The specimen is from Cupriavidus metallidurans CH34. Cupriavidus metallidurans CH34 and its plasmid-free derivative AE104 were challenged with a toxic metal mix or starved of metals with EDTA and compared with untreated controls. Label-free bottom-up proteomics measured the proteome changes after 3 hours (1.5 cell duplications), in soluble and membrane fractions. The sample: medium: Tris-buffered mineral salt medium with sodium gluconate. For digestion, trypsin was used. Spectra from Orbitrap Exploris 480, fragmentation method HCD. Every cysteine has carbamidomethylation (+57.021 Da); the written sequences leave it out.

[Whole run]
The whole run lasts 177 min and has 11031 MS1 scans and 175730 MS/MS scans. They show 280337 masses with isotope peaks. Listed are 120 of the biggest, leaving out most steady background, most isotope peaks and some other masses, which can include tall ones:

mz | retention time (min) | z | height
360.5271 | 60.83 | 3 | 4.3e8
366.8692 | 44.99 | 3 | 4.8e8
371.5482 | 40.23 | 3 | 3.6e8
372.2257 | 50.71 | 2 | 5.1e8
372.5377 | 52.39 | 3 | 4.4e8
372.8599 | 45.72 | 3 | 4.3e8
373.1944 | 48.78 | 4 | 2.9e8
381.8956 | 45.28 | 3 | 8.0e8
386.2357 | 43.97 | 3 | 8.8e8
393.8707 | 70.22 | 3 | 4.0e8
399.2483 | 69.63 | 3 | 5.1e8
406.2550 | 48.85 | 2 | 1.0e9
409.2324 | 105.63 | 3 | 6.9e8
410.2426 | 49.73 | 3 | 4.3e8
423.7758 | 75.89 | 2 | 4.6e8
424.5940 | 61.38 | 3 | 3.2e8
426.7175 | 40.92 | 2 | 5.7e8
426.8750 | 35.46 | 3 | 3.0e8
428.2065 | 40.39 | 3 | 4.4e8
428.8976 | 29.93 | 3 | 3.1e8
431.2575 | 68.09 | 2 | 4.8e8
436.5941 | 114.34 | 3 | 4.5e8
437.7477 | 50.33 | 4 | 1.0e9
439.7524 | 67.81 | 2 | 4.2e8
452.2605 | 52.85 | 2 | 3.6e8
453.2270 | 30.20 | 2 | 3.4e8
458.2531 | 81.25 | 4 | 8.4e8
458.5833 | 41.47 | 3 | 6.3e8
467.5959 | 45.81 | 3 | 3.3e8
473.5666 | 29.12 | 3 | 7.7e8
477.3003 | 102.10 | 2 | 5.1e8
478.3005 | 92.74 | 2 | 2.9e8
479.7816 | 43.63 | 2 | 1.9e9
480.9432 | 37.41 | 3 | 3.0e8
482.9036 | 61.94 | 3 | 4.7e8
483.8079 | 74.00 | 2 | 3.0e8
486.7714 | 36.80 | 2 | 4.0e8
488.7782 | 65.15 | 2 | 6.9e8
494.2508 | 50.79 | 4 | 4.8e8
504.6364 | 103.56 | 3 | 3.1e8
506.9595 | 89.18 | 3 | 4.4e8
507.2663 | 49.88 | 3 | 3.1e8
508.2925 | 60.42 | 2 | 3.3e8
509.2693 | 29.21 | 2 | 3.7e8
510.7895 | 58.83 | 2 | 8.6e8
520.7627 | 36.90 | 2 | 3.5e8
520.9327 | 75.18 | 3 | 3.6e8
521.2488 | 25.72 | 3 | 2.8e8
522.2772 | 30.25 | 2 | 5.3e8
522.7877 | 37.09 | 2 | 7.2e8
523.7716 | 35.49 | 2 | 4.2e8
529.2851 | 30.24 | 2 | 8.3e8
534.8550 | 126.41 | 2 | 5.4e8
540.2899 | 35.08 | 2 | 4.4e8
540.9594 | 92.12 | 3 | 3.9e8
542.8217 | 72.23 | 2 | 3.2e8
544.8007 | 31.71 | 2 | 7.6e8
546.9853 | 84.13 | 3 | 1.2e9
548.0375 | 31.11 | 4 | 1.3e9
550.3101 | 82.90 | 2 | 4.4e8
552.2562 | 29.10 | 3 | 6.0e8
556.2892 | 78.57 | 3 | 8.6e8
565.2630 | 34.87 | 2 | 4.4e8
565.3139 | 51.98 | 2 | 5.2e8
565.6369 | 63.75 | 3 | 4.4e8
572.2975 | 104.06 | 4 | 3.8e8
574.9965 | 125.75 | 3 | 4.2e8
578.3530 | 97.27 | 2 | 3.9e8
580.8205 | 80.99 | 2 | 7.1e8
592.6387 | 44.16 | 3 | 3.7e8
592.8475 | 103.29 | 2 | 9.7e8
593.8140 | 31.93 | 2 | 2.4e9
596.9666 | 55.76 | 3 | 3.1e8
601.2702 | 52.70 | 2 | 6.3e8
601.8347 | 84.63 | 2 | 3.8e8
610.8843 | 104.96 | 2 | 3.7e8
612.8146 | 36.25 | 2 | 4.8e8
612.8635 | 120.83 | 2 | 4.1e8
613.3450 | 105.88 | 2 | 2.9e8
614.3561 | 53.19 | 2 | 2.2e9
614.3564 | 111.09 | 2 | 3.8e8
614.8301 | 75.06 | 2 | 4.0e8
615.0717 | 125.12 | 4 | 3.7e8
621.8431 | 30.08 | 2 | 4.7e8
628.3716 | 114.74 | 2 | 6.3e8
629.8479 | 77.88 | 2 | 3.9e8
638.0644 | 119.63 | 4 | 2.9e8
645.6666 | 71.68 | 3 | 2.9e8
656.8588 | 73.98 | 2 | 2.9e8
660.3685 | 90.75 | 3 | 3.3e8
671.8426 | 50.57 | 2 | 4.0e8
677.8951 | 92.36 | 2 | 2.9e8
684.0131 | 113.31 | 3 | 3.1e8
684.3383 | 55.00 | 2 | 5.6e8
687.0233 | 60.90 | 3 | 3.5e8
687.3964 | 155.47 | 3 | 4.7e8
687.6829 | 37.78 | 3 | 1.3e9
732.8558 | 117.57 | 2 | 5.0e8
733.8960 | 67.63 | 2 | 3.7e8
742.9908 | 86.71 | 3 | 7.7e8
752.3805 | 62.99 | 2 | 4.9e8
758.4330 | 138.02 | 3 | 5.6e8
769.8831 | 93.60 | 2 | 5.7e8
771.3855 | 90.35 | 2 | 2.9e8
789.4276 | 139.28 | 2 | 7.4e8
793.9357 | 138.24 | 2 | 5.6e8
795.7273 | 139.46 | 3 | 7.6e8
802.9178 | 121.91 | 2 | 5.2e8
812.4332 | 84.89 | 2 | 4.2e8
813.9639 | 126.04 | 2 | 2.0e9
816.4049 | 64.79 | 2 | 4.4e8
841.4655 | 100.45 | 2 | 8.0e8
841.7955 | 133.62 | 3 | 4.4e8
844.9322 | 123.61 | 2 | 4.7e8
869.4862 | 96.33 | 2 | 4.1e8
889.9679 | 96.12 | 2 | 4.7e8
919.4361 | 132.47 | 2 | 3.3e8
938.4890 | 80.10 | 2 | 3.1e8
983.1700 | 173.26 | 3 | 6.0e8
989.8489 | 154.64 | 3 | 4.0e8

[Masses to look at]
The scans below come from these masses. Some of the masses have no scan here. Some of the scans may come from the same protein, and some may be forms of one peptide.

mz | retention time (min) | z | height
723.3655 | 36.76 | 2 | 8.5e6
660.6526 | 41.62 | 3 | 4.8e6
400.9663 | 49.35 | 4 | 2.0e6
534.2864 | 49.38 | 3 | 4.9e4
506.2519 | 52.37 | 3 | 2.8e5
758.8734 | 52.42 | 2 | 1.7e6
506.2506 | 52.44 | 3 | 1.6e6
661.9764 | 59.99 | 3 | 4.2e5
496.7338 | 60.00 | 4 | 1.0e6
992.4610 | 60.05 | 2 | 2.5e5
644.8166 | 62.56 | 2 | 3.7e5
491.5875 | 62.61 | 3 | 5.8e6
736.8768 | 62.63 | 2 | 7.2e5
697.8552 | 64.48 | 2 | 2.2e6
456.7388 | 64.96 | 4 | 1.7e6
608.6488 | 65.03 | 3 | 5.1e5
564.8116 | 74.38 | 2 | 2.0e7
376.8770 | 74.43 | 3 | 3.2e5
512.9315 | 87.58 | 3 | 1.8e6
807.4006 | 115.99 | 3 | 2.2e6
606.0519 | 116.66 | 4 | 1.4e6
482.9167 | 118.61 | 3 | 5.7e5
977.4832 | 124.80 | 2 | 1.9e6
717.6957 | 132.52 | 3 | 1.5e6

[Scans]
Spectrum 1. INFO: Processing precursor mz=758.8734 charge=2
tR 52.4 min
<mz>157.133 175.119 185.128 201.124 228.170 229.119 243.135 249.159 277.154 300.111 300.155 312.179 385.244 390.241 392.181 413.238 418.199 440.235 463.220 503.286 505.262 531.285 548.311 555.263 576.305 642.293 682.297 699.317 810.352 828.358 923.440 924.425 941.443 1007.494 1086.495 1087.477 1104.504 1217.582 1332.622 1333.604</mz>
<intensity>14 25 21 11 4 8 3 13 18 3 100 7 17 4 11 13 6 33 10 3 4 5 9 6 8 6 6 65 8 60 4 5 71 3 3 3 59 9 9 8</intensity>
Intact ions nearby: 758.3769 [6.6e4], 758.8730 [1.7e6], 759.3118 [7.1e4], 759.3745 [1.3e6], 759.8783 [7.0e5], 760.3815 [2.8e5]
Labelled peaks: 157.133 [a(2)] | 175.119 [y(1)] | 185.128 [b(2)] | 201.124 [internal-DL-CO] | 229.119 [internal-DL] | 243.135 [internal-LE] | 249.159 [internal-LY-CO] | 277.154 [internal-LY] | 300.155 [b(3)] | 312.179 [y(2)] | 385.244 [a(4)] | 390.241 [internal-LYL] | 392.181 [internal-DLY] | 413.238 [b(4)] | 440.235 [y(3)] | 463.220 [internal-ADLY] | 505.262 [internal-DLYL] | 548.311 [a(5)] | 555.263 [y(4)] | 576.305 [b(5)] | 642.293 [y(5)] | 682.297 [y(6)-NH3] | 699.317 [y(6)] | 810.352 [y(7)-H2O] | 828.358 [y(7)] | 923.440 [y(8)-H2O] | 924.425 [y(8)-NH3] | 941.443 [y(8)] | 1086.495 [y(9)-H2O] | 1087.477 [y(9)-NH3] | 1104.504 [y(9)] | 1217.582 [y(10)] | 1332.622 [y(11)]
Top hit: LADLYLEGSDQHR
Est. probability: 99%
Runners-up: none close
Protein: Isoleucine--tRNA ligase (ileS, Q1LJB8)

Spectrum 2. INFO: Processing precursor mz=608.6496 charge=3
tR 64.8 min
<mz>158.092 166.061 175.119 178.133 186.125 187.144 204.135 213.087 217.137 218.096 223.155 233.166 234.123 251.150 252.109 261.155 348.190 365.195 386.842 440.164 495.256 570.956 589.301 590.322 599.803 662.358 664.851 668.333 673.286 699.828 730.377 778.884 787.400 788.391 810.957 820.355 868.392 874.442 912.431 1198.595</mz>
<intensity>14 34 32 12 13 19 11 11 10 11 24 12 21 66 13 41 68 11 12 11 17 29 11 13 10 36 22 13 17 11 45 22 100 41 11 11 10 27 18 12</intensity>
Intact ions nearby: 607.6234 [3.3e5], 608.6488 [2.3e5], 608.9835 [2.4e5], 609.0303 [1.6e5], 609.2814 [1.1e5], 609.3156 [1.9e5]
Labelled peaks: 158.092 [y(1)-NH3] | 175.119 [y(1)] | 213.087 [internal-PD] | 223.155 [a(2)] | 251.150 [b(2)] | 252.109 [internal-HN] | 365.195 [b(3)] | 570.956 [y(14)+++] | 599.803 [y(10)-NH3++] | 662.358 [y(5)] | 664.851 [y(11)++] | 730.377 [y(12)++] | 778.884 [y(13)-NH3++] | 787.400 [y(13)++] | 874.442 [y(7)] | 1198.595 [y(10)-NH3]
Top hit: LHNMIANRPDWTLSR
Est. probability: 90%
Runners-up: none close
Protein: Isoleucine--tRNA ligase (ileS, Q1LJB8)

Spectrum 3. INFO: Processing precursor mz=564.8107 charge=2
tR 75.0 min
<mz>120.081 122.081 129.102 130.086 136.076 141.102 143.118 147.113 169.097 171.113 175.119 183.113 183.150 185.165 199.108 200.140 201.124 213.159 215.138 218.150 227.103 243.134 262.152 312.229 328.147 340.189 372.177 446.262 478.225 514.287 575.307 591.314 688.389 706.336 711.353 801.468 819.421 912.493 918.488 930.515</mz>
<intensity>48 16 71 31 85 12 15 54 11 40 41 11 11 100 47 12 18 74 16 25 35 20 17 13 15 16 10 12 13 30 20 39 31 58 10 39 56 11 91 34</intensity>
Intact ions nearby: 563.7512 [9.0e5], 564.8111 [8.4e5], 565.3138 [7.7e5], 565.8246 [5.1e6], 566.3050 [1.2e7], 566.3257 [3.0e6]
Labelled peaks: 129.102 [y(1)-H2O] | 130.086 [y(1)-NH3] | 147.113 [y(1)] | 171.113 [a(2)] | 199.108 [b(2)] | 200.140 [y(2)-H2O] | 201.124 [y(2)-NH3] | 218.150 [y(2)] | 328.147 [b(3)] | 340.189 [internal-PEL] | 372.177 [internal-LEE] | 446.262 [y(4)] | 514.287 [y(9)++] | 575.307 [y(5)] | 688.389 [y(6)] | 711.353 [internal-PELLEE] | 801.468 [y(7)] | 930.515 [y(8)]
Top hit: TPELLEEVAK
Est. probability: 99%
Runners-up: none close
Protein: Isoleucine--tRNA ligase (ileS, Q1LJB8)

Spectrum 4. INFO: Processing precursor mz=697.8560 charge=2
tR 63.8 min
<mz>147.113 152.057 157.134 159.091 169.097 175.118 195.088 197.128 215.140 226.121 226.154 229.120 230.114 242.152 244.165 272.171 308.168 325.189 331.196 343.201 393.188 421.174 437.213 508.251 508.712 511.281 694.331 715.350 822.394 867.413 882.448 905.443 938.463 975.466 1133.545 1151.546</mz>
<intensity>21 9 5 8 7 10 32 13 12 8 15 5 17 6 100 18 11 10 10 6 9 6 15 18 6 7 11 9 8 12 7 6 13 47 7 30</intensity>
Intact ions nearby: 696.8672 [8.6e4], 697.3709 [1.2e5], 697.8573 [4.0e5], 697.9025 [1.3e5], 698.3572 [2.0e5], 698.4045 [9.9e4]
Labelled peaks: 147.113 [y(1)] | 159.091 [imm W] | 195.088 [b(2)] | 197.128 [internal-TL-H2O] | 215.140 [internal-TL] | 226.154 [y(2)-H2O] | 229.120 [internal-LD] | 230.114 [internal-QT] | 244.165 [y(2)] | 308.168 [b(3)] | 437.213 [b(4)] | 508.251 [b(5)] | 694.331 [b(6)] | 822.394 [b(7)] | 1133.545 [b(10)-H2O] | 1151.546 [b(10)]
Top hit: HGIEAWQTLDPK
Est. probability: 99%
Runners-up: none close
Protein: Isoleucine--tRNA ligase (ileS, Q1LJB8)

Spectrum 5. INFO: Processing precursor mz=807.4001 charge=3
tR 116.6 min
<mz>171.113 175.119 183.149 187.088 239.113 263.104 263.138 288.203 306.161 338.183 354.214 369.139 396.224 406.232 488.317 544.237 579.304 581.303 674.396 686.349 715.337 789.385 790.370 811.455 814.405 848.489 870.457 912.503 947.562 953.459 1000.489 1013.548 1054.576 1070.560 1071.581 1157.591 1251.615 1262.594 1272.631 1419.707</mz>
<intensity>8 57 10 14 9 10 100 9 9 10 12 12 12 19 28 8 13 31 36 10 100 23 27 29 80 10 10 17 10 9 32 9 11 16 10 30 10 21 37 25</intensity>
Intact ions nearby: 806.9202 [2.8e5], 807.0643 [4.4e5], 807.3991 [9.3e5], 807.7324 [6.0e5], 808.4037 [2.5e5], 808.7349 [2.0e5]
Labelled peaks: 175.119 [y(1)] | 239.113 [internal-TH] | 263.104 [internal-FD] | 288.203 [y(2)] | 406.232 [y(6)++] | 488.317 [y(4)] | 579.304 [y(10)++] | 674.396 [y(5)] | 715.337 [b(6)] | 811.455 [y(6)] | 814.405 [b(7)] | 912.503 [y(7)] | 1000.489 [b(8)] | 1013.548 [y(8)] | 1070.560 [y(9)] | 1157.591 [y(10)] | 1262.594 [b(10)] | 1272.631 [y(11)] | 1419.707 [y(12)]
Top hit: NRDTLDVWFDSGTTHWTVIR picked at isotope +1
Est. probability: 99%
Runners-up: none close
Protein: Isoleucine--tRNA ligase (ileS, Q1LJB8)

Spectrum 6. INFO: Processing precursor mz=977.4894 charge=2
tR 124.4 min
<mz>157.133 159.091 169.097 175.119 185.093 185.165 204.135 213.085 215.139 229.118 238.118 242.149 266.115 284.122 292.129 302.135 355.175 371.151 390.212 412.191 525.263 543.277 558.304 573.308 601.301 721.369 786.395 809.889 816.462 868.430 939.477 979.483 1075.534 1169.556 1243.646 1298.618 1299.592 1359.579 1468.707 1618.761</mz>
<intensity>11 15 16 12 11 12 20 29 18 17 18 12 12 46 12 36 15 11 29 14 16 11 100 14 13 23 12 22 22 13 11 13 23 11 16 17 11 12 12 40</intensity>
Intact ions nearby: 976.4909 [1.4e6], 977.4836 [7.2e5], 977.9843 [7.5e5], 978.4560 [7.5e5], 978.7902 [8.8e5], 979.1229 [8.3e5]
Labelled peaks: 159.091 [imm W] | 169.097 [internal-PA] | 204.135 [y(2)] | 213.085 [b(2)-H2O] | 242.149 [internal-LAG] | 284.122 [b(3)-H2O] | 302.135 [b(3)] | 355.175 [internal-PAW] | 390.212 [y(3)] | 525.263 [b(6)-H2O] | 543.277 [b(6)] | 558.304 [y(5)] | 721.369 [y(6)] | 868.430 [y(7)] | 939.477 [b(10)-H2O] | 979.483 [y(8)-H2O] | 1169.556 [y(10)] | 1298.618 [y(11)] | 1468.707 [y(13)]
Top hit: ETALAGIEATEFYPAWGK
Est. probability: 90%
Runners-up: none close
Protein: Isoleucine--tRNA ligase (ileS, Q1LJB8)

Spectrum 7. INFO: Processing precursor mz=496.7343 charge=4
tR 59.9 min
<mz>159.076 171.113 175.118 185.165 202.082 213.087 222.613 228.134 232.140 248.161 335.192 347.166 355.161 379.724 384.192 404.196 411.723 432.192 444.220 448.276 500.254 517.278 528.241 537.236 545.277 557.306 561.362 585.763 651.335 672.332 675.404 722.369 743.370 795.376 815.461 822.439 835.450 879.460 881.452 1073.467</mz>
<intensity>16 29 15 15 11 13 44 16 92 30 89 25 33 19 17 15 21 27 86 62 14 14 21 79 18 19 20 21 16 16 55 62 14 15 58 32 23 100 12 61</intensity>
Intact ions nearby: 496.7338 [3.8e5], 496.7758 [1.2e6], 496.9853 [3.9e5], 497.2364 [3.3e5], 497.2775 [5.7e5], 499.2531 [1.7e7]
Labelled peaks: 175.118 [y(1)] | 222.613 [y(4)++] | 232.140 [y(2)] | 347.166 [y(3)] | 355.161 [internal-DPAA] | 444.220 [y(4)] | 537.236 [b(9)++] | 557.306 [y(5)] | 585.763 [b(10)++] | 672.332 [y(6)] | 743.370 [y(7)] | 795.376 [b(7)] | 1073.467 [b(9)]
Top hit: GSHRDELYDPAADLPDGR
Est. probability: 99%
Runners-up: none close
Protein: Isoleucine--tRNA ligase (ileS, Q1LJB8)
Probably co-isolated: LGM(ox)NIISTK, charge 2, m/z 496.78; its peaks: 171.113 [b(2)] | 248.161 [y(2)] | 335.192 [y(3)] | 432.192 [b(4)] | 448.276 [y(4)] | 545.277 [b(5)] | 561.362 [y(5)] | 675.404 [y(6)] | 822.439 [y(7)] | 879.460 [y(8)]

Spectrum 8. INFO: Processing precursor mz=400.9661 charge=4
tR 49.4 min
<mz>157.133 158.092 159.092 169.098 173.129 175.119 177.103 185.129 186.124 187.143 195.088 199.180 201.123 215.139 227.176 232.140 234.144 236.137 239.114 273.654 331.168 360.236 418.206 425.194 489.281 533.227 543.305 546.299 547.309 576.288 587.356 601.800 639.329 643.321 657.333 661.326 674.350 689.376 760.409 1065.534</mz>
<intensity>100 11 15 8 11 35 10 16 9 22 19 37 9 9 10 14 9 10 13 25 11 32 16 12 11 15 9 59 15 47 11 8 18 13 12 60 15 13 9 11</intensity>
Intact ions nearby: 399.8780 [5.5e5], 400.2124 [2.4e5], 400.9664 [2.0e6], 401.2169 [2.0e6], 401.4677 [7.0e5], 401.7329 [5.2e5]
Labelled peaks: 157.133 [a(2)] | 173.129 [internal-TV-CO] | 185.129 [b(2)] | 187.143 [internal-LT-CO] | 195.088 [internal-HG] | 199.180 [internal-LL-CO] | 201.123 [internal-TV] | 215.139 [internal-LT] | 227.176 [internal-LL] | 236.137 [y(4)-H2O++] | 239.114 [internal-TH] | 273.654 [y(5)++] | 331.168 [y(6)++] | 360.236 [y(3)] | 489.281 [y(4)] | 546.299 [y(5)] | 601.800 [y(11)++] | 643.321 [y(6)-H2O] | 661.326 [y(6)] | 1065.534 [y(10)]
Top hit: ALLTHGFTVDGEGRK
Est. probability: 99%
Runners-up: none close
Protein: Isoleucine--tRNA ligase (ileS, Q1LJB8)

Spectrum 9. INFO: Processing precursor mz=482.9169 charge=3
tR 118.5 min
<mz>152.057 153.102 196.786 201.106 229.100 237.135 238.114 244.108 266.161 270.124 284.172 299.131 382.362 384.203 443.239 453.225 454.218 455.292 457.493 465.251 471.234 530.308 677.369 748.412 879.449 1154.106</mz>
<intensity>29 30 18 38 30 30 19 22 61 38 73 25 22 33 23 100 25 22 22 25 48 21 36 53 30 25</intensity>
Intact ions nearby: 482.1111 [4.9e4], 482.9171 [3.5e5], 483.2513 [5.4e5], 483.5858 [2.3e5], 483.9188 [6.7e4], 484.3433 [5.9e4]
Labelled peaks: 201.106 [internal-PM-CO] | 229.100 [internal-PM] | 237.135 [internal-VH] | 244.108 [internal-WG] | 266.161 [y(2)-H2O] | 284.172 [y(2)] | 384.203 [internal-FVH] | 443.239 [a(4)] | 453.225 [b(4)-H2O] | 465.251 [internal-AFFV] | 471.234 [b(4)] | 530.308 [y(4)] | 677.369 [y(5)] | 748.412 [y(6)] | 879.449 [y(7)]
Top hit: QWGVPMAFFVHK
Est. probability: 99%
Runners-up: none close
Protein: Isoleucine--tRNA ligase (ileS, Q1LJB8)

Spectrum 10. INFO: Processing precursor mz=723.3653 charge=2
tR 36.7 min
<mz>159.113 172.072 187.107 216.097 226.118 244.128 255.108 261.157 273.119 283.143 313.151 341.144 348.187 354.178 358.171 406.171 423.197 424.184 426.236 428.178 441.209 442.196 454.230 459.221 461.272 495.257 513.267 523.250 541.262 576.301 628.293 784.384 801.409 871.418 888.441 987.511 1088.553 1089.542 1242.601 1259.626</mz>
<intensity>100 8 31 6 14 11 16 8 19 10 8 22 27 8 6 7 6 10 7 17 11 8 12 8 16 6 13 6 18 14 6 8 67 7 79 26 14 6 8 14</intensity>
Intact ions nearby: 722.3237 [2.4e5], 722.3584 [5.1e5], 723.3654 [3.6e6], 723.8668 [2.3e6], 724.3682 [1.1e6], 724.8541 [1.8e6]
Labelled peaks: 159.113 [a(2)] | 172.072 [internal-GN] | 187.107 [b(2)] | 216.097 [internal-NT] | 226.118 [b(3)-H2O] | 244.128 [b(3)] | 255.108 [internal-GNT-H2O] | 261.157 [y(2)] | 273.119 [internal-GNT] | 313.151 [internal-SPQ] | 341.144 [b(4)-NH3] | 348.187 [y(3)] | 358.171 [b(4)] | 428.178 [internal-SPQD] | 441.209 [b(5)-H2O] | 442.196 [b(5)-NH3] | 454.230 [internal-PQDI] | 459.221 [b(5)] | 461.272 [y(4)] | 541.262 [b(6)-NH3] | 576.301 [y(5)] | 628.293 [b(7)-NH3] | 784.384 [y(7)-NH3] | 801.409 [y(7)] | 871.418 [y(8)-NH3] | 888.441 [y(8)] | 987.511 [y(9)] | 1088.553 [y(10)] | 1242.601 [y(12)-NH3] | 1259.626 [y(12)]
Top hit: SVGNTVSPQDISNK
Est. probability: 99%
Runners-up: none close
Protein: Isoleucine--tRNA ligase (ileS, Q1LJB8)

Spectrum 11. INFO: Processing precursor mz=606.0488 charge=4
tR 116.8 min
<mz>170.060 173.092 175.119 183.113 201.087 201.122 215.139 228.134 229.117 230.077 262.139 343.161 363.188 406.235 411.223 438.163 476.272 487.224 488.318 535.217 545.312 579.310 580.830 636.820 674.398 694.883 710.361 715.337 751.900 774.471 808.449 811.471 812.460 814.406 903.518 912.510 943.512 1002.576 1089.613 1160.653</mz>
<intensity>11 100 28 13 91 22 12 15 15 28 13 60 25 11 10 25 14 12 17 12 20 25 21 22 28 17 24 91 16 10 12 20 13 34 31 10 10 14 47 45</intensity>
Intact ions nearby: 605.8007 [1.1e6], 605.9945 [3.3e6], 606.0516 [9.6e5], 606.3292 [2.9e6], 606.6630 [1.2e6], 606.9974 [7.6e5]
Labelled peaks: 175.119 [y(1)] | 406.235 [y(6)++] | 487.224 [b(4)] | 488.318 [y(4)] | 579.310 [y(10)++] | 636.820 [y(11)++] | 674.398 [y(5)] | 710.361 [y(12)++] | 715.337 [b(6)] | 811.471 [y(6)] | 814.406 [b(7)] | 912.510 [y(7)]
Top hit: NRDTLDVWFDSGTTHWTVIR picked at isotope +2
Est. probability: 90%
Runners-up: none close
Protein: Isoleucine--tRNA ligase (ileS, Q1LJB8)

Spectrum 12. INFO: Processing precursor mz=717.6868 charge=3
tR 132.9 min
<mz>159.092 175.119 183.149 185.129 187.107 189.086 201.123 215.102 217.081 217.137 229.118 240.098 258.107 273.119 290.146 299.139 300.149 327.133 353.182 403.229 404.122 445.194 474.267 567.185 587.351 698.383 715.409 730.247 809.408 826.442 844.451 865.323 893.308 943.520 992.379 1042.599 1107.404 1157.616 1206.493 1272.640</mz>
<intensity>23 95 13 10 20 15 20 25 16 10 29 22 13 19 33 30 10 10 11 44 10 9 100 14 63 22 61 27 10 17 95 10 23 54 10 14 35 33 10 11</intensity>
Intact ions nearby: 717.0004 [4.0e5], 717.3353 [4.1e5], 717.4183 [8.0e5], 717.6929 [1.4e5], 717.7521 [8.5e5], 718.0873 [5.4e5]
Labelled peaks: 159.092 [imm W] | 175.119 [y(1)] | 189.086 [a(2)] | 217.081 [b(2)] | 445.194 [b(4)] | 1157.616 [y(10)] | 1272.640 [y(11)]
Top hit: DTLDVWFDSGTTHWTVIR picked at isotope +2
Est. probability: 70%
Runners-up: none close
Protein: Isoleucine--tRNA ligase (ileS, Q1LJB8), if the peptide is right

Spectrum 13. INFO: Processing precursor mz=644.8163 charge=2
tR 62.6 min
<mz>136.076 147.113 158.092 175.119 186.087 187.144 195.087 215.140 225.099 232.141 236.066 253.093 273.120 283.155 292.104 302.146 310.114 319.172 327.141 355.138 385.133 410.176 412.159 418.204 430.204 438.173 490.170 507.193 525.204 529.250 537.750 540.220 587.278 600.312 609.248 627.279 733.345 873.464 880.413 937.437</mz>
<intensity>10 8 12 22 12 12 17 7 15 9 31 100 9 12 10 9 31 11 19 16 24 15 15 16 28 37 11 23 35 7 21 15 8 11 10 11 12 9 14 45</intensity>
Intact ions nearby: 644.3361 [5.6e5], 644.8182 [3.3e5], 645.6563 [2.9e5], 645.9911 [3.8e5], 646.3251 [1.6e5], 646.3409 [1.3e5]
Labelled peaks: 158.092 [y(1)-NH3] | 175.119 [y(1)] | 187.144 [a(2)] | 215.140 [b(2)] | 232.141 [y(2)] | 418.204 [y(4)] | 529.250 [b(10)++] | 537.750 [y(10)++] | 733.345 [y(7)] | 880.413 [y(8)] | 937.437 [y(9)]
Top hit: LTHGFTVDGEGR
Est. probability: 99%
Runners-up: none close
Protein: Isoleucine--tRNA ligase (ileS, Q1LJB8)

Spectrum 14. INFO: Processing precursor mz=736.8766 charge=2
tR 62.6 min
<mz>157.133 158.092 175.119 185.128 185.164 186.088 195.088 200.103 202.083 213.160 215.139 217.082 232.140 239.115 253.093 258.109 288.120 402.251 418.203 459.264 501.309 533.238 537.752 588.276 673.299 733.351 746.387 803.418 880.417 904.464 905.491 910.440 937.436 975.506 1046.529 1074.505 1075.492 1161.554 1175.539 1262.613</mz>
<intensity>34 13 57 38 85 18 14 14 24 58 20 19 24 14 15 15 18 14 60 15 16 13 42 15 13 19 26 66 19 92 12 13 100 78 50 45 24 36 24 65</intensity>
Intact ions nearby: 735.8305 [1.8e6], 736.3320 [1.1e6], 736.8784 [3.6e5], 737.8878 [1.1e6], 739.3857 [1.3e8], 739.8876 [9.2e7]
Compared with scan 8, the neutral mass is about 128.10 Da lighter. Recurring here: that scan's b(2). Shifted by that mass, divided by the ion's charge: scan 8's y(3) to 232.140 (y(2) here), y(5) to 418.203 (y(4) here), y(6) to 533.238 (y(5) here), y(10) to 937.436 (y(9) here), y(11)++ to 537.752 (y(10)++ here).
Labelled peaks: 157.133 [a(2)] | 158.092 [y(1)-NH3] | 175.119 [y(1)] | 185.128 [b(2)] | 232.140 [y(2)] | 418.203 [y(4)] | 533.238 [y(5)] | 537.752 [y(10)++] | 588.276 [y(11)++] | 733.351 [y(7)] | 880.417 [y(8)] | 937.436 [y(9)] | 1074.505 [y(10)] | 1175.539 [y(11)]
Top hit: ALLTHGFTVDGEGR
Est. probability: 99%
Runners-up: none close
Protein: Isoleucine--tRNA ligase (ileS, Q1LJB8)

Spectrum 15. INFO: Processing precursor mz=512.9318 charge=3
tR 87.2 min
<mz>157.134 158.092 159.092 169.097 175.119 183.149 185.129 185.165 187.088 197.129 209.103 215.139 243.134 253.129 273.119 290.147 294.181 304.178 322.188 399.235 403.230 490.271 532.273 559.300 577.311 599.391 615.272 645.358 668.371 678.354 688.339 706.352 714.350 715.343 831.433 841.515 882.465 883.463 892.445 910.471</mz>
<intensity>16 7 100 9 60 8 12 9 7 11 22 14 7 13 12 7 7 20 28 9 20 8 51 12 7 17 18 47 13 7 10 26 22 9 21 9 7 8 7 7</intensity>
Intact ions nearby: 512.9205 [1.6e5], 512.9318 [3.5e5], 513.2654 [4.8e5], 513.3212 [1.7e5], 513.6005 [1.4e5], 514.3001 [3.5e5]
Labelled peaks: 157.134 [internal-AL-CO] | 158.092 [y(1)-NH3] | 159.092 [imm W] | 169.097 [internal-PA] | 175.119 [y(1)] | 185.129 [internal-AL] | 209.103 [b(2)] | 215.139 [internal-LE-CO] | 243.134 [internal-LE] | 273.119 [y(2)-NH3] | 290.147 [y(2)] | 304.178 [b(3)-H2O] | 322.188 [b(3)] | 403.230 [y(3)] | 532.273 [y(4)] | 559.300 [b(6)-H2O] | 577.311 [b(6)] | 645.358 [y(5)] | 678.354 [a(7)] | 688.339 [b(7)-H2O] | 706.352 [b(7)] | 831.433 [y(6)]
Top hit: HALPASEWLEIDR
Est. probability: 99%
Runners-up: none close
Protein: Isoleucine--tRNA ligase (ileS, Q1LJB8)

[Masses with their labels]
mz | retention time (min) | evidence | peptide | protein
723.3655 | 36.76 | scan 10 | SVGNTVSPQDISNK | ileS
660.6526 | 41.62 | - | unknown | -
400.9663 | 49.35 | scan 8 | ALLTHGFTVDGEGRK | ileS
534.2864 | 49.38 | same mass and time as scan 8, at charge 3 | ALLTHGFTVDGEGRK | ileS
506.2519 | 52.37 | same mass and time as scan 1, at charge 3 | LADLYLEGSDQHR | ileS
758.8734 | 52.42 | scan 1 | LADLYLEGSDQHR | ileS
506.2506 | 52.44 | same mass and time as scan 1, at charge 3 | LADLYLEGSDQHR | ileS
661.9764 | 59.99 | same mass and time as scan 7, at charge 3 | GSHRDELYDPAADLPDGR | ileS
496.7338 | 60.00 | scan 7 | GSHRDELYDPAADLPDGR | ileS
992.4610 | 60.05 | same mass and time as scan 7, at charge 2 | GSHRDELYDPAADLPDGR | ileS
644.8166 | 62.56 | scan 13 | LTHGFTVDGEGR | ileS
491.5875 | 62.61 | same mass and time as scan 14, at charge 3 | ALLTHGFTVDGEGR | ileS
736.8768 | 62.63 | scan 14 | ALLTHGFTVDGEGR | ileS
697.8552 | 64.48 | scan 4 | HGIEAWQTLDPK | ileS
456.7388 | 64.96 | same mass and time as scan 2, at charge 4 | LHNMIANRPDWTLSR | ileS
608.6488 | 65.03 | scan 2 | LHNMIANRPDWTLSR | ileS
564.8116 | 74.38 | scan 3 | TPELLEEVAK | ileS
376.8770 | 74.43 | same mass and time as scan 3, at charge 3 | TPELLEEVAK | ileS
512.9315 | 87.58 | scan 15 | HALPASEWLEIDR | ileS
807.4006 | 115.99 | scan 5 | NRDTLDVWFDSGTTHWTVIR picked at isotope +1 | ileS
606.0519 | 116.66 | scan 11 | NRDTLDVWFDSGTTHWTVIR picked at isotope +2 | ileS
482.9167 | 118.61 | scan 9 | QWGVPMAFFVHK | ileS
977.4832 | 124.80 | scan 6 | ETALAGIEATEFYPAWGK | ileS
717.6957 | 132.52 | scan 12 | DTLDVWFDSGTTHWTVIR picked at isotope +2 (uncertain) | ileS, if the peptide is right

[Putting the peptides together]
- Scans 1, 2, 3, 4, 5, 6, 7, 8, 9, 10, 11, 13, 14 and 15: 13 peptides of Isoleucine--tRNA ligase (ileS, Q1LJB8). These scans cover residues 453-470, 473-487, 490-501, 510-519, 524-535, 548-598, 619-633, 637-650 and 705-717 of its 959 residues. Scan 12 may belong here too.